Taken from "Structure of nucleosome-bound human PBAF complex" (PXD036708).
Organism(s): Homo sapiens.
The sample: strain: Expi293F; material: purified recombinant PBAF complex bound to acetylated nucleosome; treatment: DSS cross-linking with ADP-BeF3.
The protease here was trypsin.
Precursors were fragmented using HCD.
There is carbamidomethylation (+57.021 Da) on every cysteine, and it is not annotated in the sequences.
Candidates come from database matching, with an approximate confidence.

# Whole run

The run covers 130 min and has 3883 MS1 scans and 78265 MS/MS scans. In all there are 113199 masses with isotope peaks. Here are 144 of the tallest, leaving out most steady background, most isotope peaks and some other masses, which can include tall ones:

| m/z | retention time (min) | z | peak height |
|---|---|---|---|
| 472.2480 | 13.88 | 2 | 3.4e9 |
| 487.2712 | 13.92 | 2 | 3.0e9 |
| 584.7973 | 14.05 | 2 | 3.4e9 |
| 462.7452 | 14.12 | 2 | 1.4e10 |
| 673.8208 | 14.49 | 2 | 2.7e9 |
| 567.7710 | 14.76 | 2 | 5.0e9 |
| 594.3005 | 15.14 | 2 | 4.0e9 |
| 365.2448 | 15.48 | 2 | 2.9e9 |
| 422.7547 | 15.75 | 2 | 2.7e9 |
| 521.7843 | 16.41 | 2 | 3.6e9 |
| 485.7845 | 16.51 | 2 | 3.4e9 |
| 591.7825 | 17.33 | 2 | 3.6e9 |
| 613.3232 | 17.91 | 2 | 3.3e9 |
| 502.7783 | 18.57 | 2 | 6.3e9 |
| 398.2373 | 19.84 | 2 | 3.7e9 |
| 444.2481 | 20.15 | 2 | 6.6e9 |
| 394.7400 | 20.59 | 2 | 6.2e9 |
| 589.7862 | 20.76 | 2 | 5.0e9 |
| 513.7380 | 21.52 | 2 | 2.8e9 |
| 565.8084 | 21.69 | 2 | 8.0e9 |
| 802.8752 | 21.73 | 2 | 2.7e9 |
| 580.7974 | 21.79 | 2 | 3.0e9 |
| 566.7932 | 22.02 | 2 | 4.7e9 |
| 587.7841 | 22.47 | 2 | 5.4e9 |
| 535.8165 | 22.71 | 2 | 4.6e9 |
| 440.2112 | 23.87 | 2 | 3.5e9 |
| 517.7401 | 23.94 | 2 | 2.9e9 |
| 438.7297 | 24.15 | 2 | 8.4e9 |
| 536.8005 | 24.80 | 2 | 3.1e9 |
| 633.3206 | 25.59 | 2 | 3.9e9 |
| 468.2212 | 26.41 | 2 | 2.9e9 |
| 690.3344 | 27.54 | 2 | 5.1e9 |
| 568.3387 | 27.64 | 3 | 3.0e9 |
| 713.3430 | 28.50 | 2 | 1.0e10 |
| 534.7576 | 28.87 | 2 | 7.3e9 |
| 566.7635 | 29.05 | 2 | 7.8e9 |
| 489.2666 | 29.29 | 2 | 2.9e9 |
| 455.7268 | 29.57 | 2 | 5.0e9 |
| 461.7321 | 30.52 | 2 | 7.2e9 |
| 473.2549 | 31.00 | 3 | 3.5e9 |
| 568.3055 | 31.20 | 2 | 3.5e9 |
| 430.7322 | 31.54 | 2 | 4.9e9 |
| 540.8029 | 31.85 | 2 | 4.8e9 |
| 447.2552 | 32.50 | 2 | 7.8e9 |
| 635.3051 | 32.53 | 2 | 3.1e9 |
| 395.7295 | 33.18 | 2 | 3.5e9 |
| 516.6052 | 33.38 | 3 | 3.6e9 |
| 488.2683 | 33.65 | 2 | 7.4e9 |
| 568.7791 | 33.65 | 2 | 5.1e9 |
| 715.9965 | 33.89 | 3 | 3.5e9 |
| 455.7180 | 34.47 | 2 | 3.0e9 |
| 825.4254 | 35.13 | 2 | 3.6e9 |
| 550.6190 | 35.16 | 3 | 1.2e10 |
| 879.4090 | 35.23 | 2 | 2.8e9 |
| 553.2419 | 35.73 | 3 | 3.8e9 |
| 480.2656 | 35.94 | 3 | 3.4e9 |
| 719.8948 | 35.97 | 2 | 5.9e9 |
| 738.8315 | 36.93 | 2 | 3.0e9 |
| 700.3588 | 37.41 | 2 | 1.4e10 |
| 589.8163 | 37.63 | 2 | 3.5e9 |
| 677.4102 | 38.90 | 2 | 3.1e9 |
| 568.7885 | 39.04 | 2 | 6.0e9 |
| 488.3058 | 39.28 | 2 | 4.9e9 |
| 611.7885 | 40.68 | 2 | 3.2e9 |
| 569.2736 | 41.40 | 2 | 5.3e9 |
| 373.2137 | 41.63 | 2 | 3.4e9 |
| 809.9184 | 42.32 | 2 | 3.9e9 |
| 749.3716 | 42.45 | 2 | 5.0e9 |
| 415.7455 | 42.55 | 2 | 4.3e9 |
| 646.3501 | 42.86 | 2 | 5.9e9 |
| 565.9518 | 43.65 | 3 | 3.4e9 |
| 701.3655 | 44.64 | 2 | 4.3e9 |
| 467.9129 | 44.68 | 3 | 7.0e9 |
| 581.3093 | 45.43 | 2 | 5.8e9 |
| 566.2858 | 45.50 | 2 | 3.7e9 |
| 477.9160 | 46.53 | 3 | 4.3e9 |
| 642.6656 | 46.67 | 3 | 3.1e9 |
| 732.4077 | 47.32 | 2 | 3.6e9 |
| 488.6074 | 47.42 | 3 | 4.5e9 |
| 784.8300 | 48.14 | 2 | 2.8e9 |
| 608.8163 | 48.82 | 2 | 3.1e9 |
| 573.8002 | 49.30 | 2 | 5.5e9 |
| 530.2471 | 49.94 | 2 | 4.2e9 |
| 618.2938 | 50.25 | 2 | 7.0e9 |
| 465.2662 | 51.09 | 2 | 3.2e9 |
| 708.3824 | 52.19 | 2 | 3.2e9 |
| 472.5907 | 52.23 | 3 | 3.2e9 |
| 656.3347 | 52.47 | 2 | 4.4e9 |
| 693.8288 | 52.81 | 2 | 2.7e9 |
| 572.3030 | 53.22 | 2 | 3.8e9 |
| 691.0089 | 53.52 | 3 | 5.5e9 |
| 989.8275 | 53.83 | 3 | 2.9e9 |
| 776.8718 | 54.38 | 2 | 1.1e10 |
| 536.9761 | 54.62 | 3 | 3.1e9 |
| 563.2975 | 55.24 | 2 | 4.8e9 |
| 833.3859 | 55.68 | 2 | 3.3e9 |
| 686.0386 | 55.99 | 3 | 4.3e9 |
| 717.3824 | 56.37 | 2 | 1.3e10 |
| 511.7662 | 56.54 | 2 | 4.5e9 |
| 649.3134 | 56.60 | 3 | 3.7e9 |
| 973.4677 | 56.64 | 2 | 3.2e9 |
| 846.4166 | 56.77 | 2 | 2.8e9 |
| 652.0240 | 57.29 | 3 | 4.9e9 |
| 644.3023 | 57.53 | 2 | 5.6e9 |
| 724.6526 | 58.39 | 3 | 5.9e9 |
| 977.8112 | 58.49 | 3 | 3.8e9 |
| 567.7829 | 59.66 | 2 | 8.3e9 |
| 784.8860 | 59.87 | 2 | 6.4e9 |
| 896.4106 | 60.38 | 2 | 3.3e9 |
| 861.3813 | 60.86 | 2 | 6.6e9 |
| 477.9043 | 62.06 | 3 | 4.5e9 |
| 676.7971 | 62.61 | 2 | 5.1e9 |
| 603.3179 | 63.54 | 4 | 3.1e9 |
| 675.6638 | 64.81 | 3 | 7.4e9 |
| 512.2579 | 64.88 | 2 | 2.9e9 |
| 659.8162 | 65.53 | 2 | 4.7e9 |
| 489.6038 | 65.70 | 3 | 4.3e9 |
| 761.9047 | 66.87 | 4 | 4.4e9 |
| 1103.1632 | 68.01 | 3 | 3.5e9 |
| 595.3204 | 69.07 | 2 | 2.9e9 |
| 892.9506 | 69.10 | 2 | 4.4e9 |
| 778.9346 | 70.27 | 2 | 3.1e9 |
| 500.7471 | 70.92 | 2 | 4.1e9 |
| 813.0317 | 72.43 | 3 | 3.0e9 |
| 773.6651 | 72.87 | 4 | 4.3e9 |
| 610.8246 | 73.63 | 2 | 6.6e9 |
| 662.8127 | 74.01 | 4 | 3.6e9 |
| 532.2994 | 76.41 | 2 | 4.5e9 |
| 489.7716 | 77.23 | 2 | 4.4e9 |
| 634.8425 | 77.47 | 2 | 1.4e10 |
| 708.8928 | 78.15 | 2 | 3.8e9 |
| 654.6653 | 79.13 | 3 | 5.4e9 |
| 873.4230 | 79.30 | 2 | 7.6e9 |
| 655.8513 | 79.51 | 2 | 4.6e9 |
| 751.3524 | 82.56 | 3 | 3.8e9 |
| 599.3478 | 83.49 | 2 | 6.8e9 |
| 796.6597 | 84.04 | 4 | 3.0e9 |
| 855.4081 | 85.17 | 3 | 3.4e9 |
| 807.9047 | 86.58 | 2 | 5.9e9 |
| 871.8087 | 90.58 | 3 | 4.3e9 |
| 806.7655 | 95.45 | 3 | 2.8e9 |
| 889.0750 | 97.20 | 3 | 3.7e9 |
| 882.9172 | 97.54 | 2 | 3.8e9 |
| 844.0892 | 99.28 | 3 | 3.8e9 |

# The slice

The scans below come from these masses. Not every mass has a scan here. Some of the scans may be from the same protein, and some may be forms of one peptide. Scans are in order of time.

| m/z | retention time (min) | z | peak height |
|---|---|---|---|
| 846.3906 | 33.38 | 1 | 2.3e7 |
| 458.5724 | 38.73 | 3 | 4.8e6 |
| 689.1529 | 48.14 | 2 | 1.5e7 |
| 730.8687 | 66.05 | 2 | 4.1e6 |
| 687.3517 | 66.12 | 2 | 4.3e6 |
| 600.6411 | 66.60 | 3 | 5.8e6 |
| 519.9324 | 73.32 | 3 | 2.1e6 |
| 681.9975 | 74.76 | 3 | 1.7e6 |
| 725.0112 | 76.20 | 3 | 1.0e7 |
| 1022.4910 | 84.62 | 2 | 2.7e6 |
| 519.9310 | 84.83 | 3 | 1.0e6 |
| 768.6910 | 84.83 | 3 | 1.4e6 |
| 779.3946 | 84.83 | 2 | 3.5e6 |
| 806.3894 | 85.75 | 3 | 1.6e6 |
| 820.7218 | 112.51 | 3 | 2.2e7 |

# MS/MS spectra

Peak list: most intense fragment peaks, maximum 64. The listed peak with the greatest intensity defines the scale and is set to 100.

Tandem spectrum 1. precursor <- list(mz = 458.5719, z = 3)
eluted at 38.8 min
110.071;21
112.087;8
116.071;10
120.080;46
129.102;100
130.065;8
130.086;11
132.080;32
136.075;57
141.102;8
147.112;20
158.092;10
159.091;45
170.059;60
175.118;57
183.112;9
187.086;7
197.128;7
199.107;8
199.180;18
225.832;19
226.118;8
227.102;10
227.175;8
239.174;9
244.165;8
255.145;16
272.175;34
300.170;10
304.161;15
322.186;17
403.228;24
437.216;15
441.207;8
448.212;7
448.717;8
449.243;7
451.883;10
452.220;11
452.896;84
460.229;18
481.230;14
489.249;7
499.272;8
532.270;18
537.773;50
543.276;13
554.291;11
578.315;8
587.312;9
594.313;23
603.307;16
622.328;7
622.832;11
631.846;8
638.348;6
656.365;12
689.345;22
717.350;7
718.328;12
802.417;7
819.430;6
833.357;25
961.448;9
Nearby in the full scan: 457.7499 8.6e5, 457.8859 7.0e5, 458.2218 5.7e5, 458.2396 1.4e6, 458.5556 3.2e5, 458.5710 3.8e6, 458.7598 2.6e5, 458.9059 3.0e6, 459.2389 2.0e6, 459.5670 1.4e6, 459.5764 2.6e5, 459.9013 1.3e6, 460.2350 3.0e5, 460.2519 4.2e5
Peptide: WIIKDDAEVER, probability 99%
Protein: SWI/SNF-related matrix-associated actin-dependent regulator of chromatin subfamily A member 4 (SMARCA4, P51532) (or a close relative)
Marked peaks: 112.087 imm(R-NH3), 158.092 y1-NH3, 159.091 imm(W), 175.118 y1, 272.175 a2, 300.170 b2, 304.161 y2, 403.228 y3, 452.896 precursor-NH3 3+, 481.230 y8 2+, 532.270 y4, 537.773 y9 2+, 594.313 y10 2+, 603.307 y5, 718.328 y6, 833.357 y7, 961.448 y8

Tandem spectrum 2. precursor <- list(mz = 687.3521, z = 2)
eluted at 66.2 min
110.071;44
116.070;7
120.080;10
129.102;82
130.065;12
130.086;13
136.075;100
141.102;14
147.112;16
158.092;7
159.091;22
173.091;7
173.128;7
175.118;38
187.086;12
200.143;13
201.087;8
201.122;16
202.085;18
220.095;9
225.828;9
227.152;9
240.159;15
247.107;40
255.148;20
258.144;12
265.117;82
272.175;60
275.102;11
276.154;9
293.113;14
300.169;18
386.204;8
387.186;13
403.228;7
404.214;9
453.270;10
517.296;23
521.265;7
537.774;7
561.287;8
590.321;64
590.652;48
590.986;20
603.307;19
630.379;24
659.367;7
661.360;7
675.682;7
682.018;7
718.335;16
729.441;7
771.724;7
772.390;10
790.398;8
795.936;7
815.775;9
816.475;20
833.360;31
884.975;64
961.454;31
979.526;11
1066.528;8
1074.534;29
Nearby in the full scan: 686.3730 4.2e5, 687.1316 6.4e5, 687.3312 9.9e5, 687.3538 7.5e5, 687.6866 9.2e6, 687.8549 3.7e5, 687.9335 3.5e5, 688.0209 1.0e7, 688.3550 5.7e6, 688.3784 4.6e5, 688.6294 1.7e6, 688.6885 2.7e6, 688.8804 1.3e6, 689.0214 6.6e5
The same neutral mass as scan 1, in a different charge state, but 27 min later. Shared peaks include that scan's b2, y1, y3, y5, y6, y7, y8 and y9 2+.
Peptide: WIIKDDAEVER, probability 99%
Protein: SWI/SNF-related matrix-associated actin-dependent regulator of chromatin subfamily A member 4 (SMARCA4, P51532) (or a close relative)
Marked peaks: 158.092 y1-NH3, 159.091 imm(W), 175.118 y1, 272.175 a2, 300.169 b2, 386.204 b6 2+, 403.228 y3, 537.774 y9 2+, 603.307 y5, 718.335 y6, 833.360 y7, 961.454 y8, 1074.534 y9

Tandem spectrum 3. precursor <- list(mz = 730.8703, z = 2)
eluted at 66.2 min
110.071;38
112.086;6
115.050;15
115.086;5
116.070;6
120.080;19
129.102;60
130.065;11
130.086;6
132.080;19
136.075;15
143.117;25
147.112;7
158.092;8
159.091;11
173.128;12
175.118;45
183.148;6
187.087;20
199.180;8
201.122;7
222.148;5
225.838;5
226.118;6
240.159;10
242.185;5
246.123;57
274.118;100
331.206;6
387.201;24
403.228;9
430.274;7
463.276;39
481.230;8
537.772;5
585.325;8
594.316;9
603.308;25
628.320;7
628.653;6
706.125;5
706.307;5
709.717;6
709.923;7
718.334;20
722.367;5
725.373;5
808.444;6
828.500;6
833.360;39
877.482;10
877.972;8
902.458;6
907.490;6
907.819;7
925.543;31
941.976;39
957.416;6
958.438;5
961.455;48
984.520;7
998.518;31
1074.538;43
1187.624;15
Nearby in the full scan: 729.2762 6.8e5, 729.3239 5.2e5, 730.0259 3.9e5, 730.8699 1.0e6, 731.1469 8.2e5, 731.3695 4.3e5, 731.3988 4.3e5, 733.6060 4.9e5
Compared with scan 1, the neutral mass is about 87.03 Da heavier. Shared peaks include that scan's y3, y5, y6, y7, y8, y8 2+, y9 2+ and y10 2+. Shifted by that mass: that scan's b2 to 387.201 (b3 here).
Peptide: SWIIKDDAEVER, probability 99%
Protein: SWI/SNF-related matrix-associated actin-dependent regulator of chromatin subfamily A member 4 (SMARCA4, P51532) (or a close relative)
Marked peaks: 112.086 imm(R-NH3), 158.092 y1-NH3, 159.091 imm(W), 175.118 y1, 242.185 int IK, 246.123 a2, 274.118 b2, 387.201 b3, 403.228 y3, 481.230 y8 2+, 537.772 y9 2+, 594.316 y10 2+, 603.308 y5, 718.334 y6, 833.360 y7, 961.455 y8, 1074.538 y9, 1187.624 y10

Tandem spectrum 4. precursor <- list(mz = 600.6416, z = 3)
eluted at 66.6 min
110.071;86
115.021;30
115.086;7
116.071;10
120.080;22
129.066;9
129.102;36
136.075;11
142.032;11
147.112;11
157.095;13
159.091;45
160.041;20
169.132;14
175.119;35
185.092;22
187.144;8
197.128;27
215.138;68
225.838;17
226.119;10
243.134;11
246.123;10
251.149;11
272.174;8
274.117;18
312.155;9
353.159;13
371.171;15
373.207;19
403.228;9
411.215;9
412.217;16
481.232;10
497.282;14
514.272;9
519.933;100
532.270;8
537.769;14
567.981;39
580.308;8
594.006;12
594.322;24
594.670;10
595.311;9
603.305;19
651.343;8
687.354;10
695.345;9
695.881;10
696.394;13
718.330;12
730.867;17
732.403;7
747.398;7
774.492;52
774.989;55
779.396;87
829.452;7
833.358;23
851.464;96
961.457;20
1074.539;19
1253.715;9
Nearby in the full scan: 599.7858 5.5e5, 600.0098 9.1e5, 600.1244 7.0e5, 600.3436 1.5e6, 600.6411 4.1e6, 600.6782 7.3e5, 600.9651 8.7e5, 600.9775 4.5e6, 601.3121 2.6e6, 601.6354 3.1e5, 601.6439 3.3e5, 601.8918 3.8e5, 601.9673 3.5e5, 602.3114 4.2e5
Against scan 3, the neutral mass is about 339.18 Da heavier. The peaks in common include that scan's y5, y6, y7, y8, y8 2+, y9, y9 2+ and y10 2+.
Peptide: ELPSWIIKDDAEVER, probability 99%
Protein: SWI/SNF-related matrix-associated actin-dependent regulator of chromatin subfamily A member 4 (SMARCA4, P51532) (or a close relative)
Marked peaks: 159.091 imm(W), 175.119 y1, 215.138 a2, 243.134 b2, 353.159 int PSW-H2O, 371.171 int PSW, 403.228 y3, 481.232 y8 2+, 519.933 y13 3+, 532.270 y4, 537.769 y9 2+, 594.322 y10 2+, 603.305 y5, 687.354 y11 2+, 718.330 y6, 730.867 y12 2+, 779.396 y13 2+, 833.358 y7, 961.457 y8, 1074.539 y9

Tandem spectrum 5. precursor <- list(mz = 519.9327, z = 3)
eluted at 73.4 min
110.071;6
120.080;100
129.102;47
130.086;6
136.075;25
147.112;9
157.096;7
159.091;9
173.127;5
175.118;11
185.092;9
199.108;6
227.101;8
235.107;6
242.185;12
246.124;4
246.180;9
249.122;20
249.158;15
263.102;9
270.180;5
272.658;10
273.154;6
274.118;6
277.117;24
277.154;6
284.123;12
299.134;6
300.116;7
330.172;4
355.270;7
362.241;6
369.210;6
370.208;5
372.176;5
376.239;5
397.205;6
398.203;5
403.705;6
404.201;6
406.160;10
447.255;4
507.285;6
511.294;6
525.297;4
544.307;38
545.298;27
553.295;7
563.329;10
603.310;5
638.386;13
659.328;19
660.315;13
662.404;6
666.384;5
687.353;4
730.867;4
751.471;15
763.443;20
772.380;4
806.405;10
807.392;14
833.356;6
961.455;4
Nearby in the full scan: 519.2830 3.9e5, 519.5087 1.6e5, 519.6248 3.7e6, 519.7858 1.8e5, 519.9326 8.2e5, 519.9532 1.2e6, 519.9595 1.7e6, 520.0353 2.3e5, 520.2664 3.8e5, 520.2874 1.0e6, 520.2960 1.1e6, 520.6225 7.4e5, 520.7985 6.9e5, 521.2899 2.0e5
Relative to scan 3, the neutral mass is about 97.05 Da heavier. Recurring here: that scan's y1, y5, y7 and y8.
Peptide: PSWIIKDDAEVER, probability 60%
Protein: SWI/SNF-related matrix-associated actin-dependent regulator of chromatin subfamily A member 4 (SMARCA4, P51532) (or a close relative), if the peptide is right
Marked peaks: 157.096 a2, 159.091 imm(W), 175.118 y1, 185.092 b2, 603.310 y5, 687.353 y11 2+, 730.867 y12 2+, 833.356 y7, 961.455 y8

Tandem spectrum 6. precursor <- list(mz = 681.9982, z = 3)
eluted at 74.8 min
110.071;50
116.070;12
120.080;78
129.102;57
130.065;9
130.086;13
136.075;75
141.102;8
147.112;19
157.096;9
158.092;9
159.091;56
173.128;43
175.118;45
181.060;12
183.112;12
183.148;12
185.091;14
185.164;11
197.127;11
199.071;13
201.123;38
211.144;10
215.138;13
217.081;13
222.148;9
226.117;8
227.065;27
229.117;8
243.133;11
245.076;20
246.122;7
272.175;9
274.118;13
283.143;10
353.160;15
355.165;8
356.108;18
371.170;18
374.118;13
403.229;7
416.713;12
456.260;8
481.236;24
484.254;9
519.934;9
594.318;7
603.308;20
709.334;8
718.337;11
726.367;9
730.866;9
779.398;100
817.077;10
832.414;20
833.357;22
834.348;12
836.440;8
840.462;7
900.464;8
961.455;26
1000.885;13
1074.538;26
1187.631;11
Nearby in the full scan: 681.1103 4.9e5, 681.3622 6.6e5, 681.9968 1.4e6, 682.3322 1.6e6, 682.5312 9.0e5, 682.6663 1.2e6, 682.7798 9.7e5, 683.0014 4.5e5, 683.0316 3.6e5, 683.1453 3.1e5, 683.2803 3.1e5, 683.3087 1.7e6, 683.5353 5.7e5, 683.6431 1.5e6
Against scan 4, the neutral mass is about 244.07 Da heavier. Recurring here: that scan's y6, y7, y8, y8 2+, y9, y10 2+, y12 2+ and y13 2+.
Peptide: EDELPSWIIKDDAEVER, probability 99%
Protein: SWI/SNF-related matrix-associated actin-dependent regulator of chromatin subfamily A member 4 (SMARCA4, P51532) (or a close relative)
Marked peaks: 158.092 y1-NH3, 159.091 imm(W), 175.118 y1, 217.081 a2, 227.065 b2-H2O, 245.076 b2, 353.160 int PSW-H2O, 356.108 b3-H2O, 371.170 int PSW, 374.118 b3, 403.229 y3, 481.236 y8 2+, 484.254 int LPSW, 594.318 y10 2+, 603.308 y5, 718.337 y6, 730.866 y12 2+, 779.398 y13 2+, 833.357 y7, 900.464 y15 2+, 961.455 y8, 1074.538 y9, 1187.631 y10

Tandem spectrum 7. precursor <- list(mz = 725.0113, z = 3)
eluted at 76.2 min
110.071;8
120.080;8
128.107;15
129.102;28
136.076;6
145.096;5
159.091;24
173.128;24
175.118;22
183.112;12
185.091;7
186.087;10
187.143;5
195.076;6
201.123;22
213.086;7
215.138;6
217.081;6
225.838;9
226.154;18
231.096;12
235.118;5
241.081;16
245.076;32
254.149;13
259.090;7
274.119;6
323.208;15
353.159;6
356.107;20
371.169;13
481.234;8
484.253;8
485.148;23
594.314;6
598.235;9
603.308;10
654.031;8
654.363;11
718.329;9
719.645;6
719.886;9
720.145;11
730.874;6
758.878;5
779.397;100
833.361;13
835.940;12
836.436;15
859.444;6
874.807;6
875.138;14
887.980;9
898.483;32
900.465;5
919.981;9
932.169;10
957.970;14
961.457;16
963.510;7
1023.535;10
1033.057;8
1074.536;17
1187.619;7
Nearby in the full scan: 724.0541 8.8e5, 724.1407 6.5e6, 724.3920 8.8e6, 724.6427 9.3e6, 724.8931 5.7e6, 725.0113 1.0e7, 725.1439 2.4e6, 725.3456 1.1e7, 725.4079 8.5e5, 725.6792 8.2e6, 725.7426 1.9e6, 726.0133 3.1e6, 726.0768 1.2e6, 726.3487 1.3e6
Relative to scan 6, the neutral mass is about 129.04 Da heavier. The peaks in common include that scan's y8, y8 2+, y9, y10, y10 2+, y12 2+, y13 2+ and y15 2+.
Peptide: EEDELPSWIIKDDAEVER, probability 99%
Protein: SWI/SNF-related matrix-associated actin-dependent regulator of chromatin subfamily A member 4 (SMARCA4, P51532) (or a close relative)
Marked peaks: 159.091 imm(W), 175.118 y1, 185.091 int PS, 217.081 int ED-CO, 231.096 a2, 241.081 b2-H2O, 245.076 int ED, 259.090 b2, 274.119 int SW, 353.159 int PSW-H2O, 356.107 b3-H2O, 371.169 int PSW, 481.234 y8 2+, 484.253 int LPSW, 485.148 b4-H2O, 594.314 y10 2+, 598.235 b5-H2O, 603.308 y5, 718.329 y6, 730.874 y12 2+, 779.397 y13 2+, 833.361 y7, 835.940 y14 2+, 836.436 y14 2+ isotope, 900.465 y15 2+, 957.970 y16 2+, 961.457 y8, 1074.536 y9, 1187.619 y10

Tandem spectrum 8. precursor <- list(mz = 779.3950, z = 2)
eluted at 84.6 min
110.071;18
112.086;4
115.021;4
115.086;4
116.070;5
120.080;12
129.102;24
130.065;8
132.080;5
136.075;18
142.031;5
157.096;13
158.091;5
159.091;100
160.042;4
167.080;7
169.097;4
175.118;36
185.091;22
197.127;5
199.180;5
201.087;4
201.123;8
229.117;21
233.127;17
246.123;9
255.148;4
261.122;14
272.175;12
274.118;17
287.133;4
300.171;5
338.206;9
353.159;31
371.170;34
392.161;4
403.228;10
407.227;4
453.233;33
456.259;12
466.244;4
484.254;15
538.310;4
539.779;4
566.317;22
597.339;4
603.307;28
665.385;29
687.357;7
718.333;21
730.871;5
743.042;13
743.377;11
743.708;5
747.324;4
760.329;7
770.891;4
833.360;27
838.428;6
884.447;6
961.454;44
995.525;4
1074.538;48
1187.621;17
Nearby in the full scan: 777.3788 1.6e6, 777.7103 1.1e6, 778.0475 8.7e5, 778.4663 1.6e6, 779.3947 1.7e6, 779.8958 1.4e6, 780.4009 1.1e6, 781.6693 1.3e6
Relative to scan 3, the neutral mass is about 97.05 Da heavier. The peaks in common include that scan's y1, y3, y5, y6, y7, y8, y9 and y10. Shifted by that mass: scan 3's b2 to 371.170 (b3 here), b3 to 484.254 (b4 here).
Peptide: PSWIIKDDAEVER, probability 99%
Protein: SWI/SNF-related matrix-associated actin-dependent regulator of chromatin subfamily A member 4 (SMARCA4, P51532) (or a close relative)
Marked peaks: 112.086 imm(R-NH3), 157.096 a2, 158.091 y1-NH3, 159.091 imm(W), 167.080 b2-H2O, 175.118 y1, 185.091 b2, 201.087 int AE, 201.123 int EV-CO, 229.117 int EV, 246.123 int SW-CO, 272.175 int WI-CO, 274.118 int SW, 287.133 y2-NH3, 300.171 int WI, 353.159 b3-H2O, 371.170 b3, 403.228 y3, 456.259 a4, 466.244 b4-H2O, 484.254 b4, 597.339 b5, 603.307 y5, 687.357 y11 2+, 718.333 y6, 730.871 y12 2+, 833.360 y7, 961.454 y8, 1074.538 y9, 1187.621 y10

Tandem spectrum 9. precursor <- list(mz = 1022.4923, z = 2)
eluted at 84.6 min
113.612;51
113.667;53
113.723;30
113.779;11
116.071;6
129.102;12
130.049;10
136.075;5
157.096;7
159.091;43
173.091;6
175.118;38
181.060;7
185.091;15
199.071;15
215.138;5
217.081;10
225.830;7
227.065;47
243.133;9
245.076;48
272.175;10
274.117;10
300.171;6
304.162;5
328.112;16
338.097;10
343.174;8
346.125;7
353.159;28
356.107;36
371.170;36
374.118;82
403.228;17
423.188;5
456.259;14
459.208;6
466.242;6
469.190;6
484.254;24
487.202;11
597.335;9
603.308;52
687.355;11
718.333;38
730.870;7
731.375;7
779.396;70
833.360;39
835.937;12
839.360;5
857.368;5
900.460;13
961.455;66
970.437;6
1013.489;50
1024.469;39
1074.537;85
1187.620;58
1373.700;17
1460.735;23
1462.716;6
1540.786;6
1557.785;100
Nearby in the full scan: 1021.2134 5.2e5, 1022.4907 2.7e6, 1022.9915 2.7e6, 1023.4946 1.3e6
Same neutral mass as scan 6, at another charge, but 10 min later. Shared peaks include scan 6's y6, y7, y8, y9, y10, y12 2+, y13 2+ and y15 2+.
Peptide: EDELPSWIIKDDAEVER, probability 99%
Protein: SWI/SNF-related matrix-associated actin-dependent regulator of chromatin subfamily A member 4 (SMARCA4, P51532) (or a close relative)
Marked peaks: 157.096 int PS-CO, 159.091 imm(W), 175.118 y1, 185.091 int PS, 215.138 int EL-CO, 217.081 a2, 227.065 b2-H2O, 243.133 int EL, 245.076 b2, 272.175 int WI-CO, 274.117 int SW, 300.171 int WI, 304.162 y2, 346.125 a3, 353.159 int PSW-H2O, 356.107 b3-H2O, 371.170 int PSW, 374.118 b3, 403.228 y3, 459.208 a4, 469.190 b4-H2O, 484.254 int LPSW, 487.202 b4, 597.335 int PSWII, 603.308 y5, 687.355 y11 2+, 718.333 y6, 730.870 y12 2+, 731.375 y12 2+ isotope, 779.396 y13 2+, 833.360 y7, 835.937 y14 2+, 839.360 b7-H2O, 857.368 b7, 900.460 y15 2+, 961.455 y8, 1013.489 precursor-H2O 2+, 1074.537 y9, 1187.620 y10, 1373.700 y11, 1460.735 y12, 1557.785 y13

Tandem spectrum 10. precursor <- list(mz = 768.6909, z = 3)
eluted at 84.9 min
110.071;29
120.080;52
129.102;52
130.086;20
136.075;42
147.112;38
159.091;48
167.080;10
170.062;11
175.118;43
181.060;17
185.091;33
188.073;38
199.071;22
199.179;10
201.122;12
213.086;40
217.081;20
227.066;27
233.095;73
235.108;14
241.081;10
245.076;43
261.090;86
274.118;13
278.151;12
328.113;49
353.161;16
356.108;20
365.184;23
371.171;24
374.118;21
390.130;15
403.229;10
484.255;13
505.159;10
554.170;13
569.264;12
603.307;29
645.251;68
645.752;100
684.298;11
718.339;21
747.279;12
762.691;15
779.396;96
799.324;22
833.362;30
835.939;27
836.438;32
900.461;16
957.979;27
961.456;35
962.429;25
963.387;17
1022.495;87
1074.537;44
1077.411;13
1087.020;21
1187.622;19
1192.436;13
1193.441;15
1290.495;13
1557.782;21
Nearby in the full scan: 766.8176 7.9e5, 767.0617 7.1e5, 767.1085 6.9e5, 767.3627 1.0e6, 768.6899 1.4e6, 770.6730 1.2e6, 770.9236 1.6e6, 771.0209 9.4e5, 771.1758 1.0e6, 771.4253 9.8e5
Compared with scan 7, this peptide measures about 131.04 Da heavier. Recurring here: scan 7's y7, y8, y9, y10, y13 2+, y14 2+, y15 2+ and y16 2+. Shifted by that mass: scan 7's b2 to 390.130 (b3 here).
Peptide: MEEDELPSWIIKDDAEVER, probability 99%
Protein: SWI/SNF-related matrix-associated actin-dependent regulator of chromatin subfamily A member 4 (SMARCA4, P51532) (or a close relative)
Marked peaks: 159.091 imm(W), 167.080 int PS-H2O, 175.118 y1, 185.091 int PS, 217.081 int ED-CO, 227.066 int ED-H2O, 233.095 a2, 245.076 int ED, 261.090 b2, 274.118 int SW, 353.161 int PSW-H2O, 356.108 int EED-H2O, 371.171 int PSW, 374.118 int EED, 390.130 b3, 403.229 y3, 484.255 int LPSW, 505.159 b4, 603.307 y5, 718.339 y6, 747.279 b6, 762.691 precursor-H2O 3+, 779.396 y13 2+, 833.362 y7, 835.939 y14 2+, 836.438 y14 2+ isotope, 900.461 y15 2+, 957.979 y16 2+, 961.456 y8, 1022.495 y17 2+, 1074.537 y9, 1087.020 y18 2+, 1187.622 y10, 1557.782 y13

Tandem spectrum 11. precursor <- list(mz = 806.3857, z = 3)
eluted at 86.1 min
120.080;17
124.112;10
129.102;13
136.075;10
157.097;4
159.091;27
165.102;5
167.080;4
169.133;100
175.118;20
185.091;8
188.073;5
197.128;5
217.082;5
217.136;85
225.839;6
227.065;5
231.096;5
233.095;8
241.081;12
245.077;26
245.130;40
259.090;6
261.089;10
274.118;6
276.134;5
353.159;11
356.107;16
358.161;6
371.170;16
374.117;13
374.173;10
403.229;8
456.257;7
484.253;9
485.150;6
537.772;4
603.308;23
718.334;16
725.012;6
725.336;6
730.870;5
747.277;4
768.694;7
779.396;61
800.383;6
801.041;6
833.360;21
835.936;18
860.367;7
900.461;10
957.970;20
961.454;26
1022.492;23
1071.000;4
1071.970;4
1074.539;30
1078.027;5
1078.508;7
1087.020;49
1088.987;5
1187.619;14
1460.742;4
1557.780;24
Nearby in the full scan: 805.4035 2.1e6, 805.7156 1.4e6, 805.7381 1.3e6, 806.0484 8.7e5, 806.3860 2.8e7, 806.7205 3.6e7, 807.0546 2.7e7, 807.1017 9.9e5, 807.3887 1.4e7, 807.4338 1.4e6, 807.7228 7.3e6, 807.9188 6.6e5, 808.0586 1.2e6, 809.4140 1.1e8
Relative to scan 10, this peptide measures about 113.08 Da heavier. The peaks in common include scan 10's y10, y13, y13 2+, y14 2+, y15 2+, y16 2+, y17 2+ and y18 2+. Moved by the same mass: that scan's b2 to 374.173 (b3 here), b6 to 860.367 (b7 here).
Peptide: LMEEDELPSWIIKDDAEVER, probability 99%
Protein: SWI/SNF-related matrix-associated actin-dependent regulator of chromatin subfamily A member 4 (SMARCA4, P51532) (or a close relative)
Marked peaks: 157.097 int PS-CO, 159.091 imm(W), 167.080 int PS-H2O, 175.118 y1, 185.091 int PS, 217.082 int ED-CO, 217.136 a2, 227.065 int ED-H2O, 231.096 int EE-CO, 233.095 int ME-CO, 241.081 int EE-H2O, 245.077 int ED, 245.130 b2, 259.090 int EE, 261.089 int ME, 274.118 int SW, 353.159 int PSW-H2O, 356.107 int EED-H2O, 358.161 int DEL, 371.170 int PSW, 374.117 int EED, 374.173 b3, 403.229 y3, 484.253 int LPSW, 537.772 y9 2+, 603.308 y5, 718.334 y6, 725.012 y18 3+, 730.870 y12 2+, 747.277 b6, 768.694 y19 3+, 779.396 y13 2+, 800.383 precursor-H2O 3+, 833.360 y7, 835.936 y14 2+, 860.367 b7, 900.461 y15 2+, 957.970 y16 2+, 961.454 y8, 1022.492 y17 2+, 1074.539 y9, 1078.508 y18-NH3 2+, 1087.020 y18 2+, 1187.619 y10, 1460.742 y12, 1557.780 y13

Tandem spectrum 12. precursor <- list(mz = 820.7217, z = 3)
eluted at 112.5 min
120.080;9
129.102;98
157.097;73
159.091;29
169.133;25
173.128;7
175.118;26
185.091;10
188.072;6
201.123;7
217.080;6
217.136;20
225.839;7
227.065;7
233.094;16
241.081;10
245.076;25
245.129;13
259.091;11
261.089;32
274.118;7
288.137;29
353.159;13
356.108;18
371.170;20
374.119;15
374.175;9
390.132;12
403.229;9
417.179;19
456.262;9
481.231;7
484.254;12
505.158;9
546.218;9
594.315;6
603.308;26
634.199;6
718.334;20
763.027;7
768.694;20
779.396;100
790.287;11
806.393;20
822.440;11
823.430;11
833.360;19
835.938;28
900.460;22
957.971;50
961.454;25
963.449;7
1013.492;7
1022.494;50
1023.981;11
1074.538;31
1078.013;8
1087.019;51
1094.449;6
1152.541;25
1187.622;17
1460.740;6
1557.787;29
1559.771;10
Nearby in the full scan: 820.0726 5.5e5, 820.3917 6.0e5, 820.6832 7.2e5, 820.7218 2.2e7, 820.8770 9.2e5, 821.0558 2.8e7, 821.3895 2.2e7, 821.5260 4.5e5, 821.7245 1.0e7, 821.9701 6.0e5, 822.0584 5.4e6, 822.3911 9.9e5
Relative to scan 11, the neutral mass is about 43.01 Da heavier. Shared peaks include scan 11's y13, y13 2+, y14 2+, y15 2+, y16 2+, y17 2+, y18 2+ and y19 3+. Shifted by that mass: that scan's b2 to 288.137, b3 to 417.179, b6 to 790.287.
Peptide: (carb)-LMEEDELPSWIIKDDAEVER, probability 85%
Protein: SWI/SNF-related matrix-associated actin-dependent regulator of chromatin subfamily A member 4 (SMARCA4, P51532) (or a close relative)
Marked peaks: 129.102 a1, 157.097 b1, 159.091 imm(W), 175.118 y1, 185.091 int PS, 217.080 int ED-CO, 227.065 int ED-H2O, 233.094 int ME-CO, 241.081 int EE-H2O, 245.076 int ED, 259.091 int EE, 261.089 int ME, 274.118 int SW, 288.137 b2, 353.159 int PSW-H2O, 356.108 int EED-H2O, 371.170 int PSW, 374.119 int EED, 390.132 int MEE, 403.229 y3, 417.179 b3, 481.231 y8 2+, 484.254 int LPSW, 505.158 int MEED, 546.218 b4, 594.315 y10 2+, 603.308 y5, 718.334 y6, 768.694 y19 3+, 779.396 y13 2+, 790.287 b6, 833.360 y7, 835.938 y14 2+, 900.460 y15 2+, 957.971 y16 2+, 961.454 y8, 1013.492 y17-H2O 2+, 1022.494 y17 2+, 1074.538 y9, 1078.013 y18-H2O 2+, 1087.019 y18 2+, 1152.541 y19 2+, 1187.622 y10, 1460.740 y12, 1557.787 y13

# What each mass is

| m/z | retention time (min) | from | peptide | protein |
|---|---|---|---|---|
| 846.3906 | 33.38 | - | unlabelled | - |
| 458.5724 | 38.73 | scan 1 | WIIKDDAEVER | SMARCA4 (or a close relative) |
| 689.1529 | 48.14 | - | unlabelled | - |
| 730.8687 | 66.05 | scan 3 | SWIIKDDAEVER | SMARCA4 (or a close relative) |
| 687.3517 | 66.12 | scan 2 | WIIKDDAEVER | SMARCA4 (or a close relative) |
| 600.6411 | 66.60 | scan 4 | ELPSWIIKDDAEVER | SMARCA4 (or a close relative) |
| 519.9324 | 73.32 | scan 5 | PSWIIKDDAEVER (uncertain) | SMARCA4 (or a close relative), if the peptide is right |
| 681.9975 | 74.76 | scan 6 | EDELPSWIIKDDAEVER | SMARCA4 (or a close relative) |
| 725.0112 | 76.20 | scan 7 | EEDELPSWIIKDDAEVER | SMARCA4 (or a close relative) |
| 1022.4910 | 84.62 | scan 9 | EDELPSWIIKDDAEVER | SMARCA4 (or a close relative) |
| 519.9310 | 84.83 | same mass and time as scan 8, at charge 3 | PSWIIKDDAEVER | SMARCA4 (or a close relative) |
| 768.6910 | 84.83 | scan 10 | MEEDELPSWIIKDDAEVER | SMARCA4 (or a close relative) |
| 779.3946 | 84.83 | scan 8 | PSWIIKDDAEVER | SMARCA4 (or a close relative) |
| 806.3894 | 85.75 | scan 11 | LMEEDELPSWIIKDDAEVER | SMARCA4 (or a close relative) |
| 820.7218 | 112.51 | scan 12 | (carb)-LMEEDELPSWIIKDDAEVER | SMARCA4 (or a close relative) |

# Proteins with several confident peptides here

- Scans 1, 2, 3, 4, 6, 7, 8, 9, 10, 11 and 12: 8 peptides of SWI/SNF-related matrix-associated actin-dependent regulator of chromatin subfamily A member 4 (SMARCA4, P51532). These scans cover residues 1337-1356 of its 1647 residues. Each could also come from a close relative. Scan 5 may belong here too.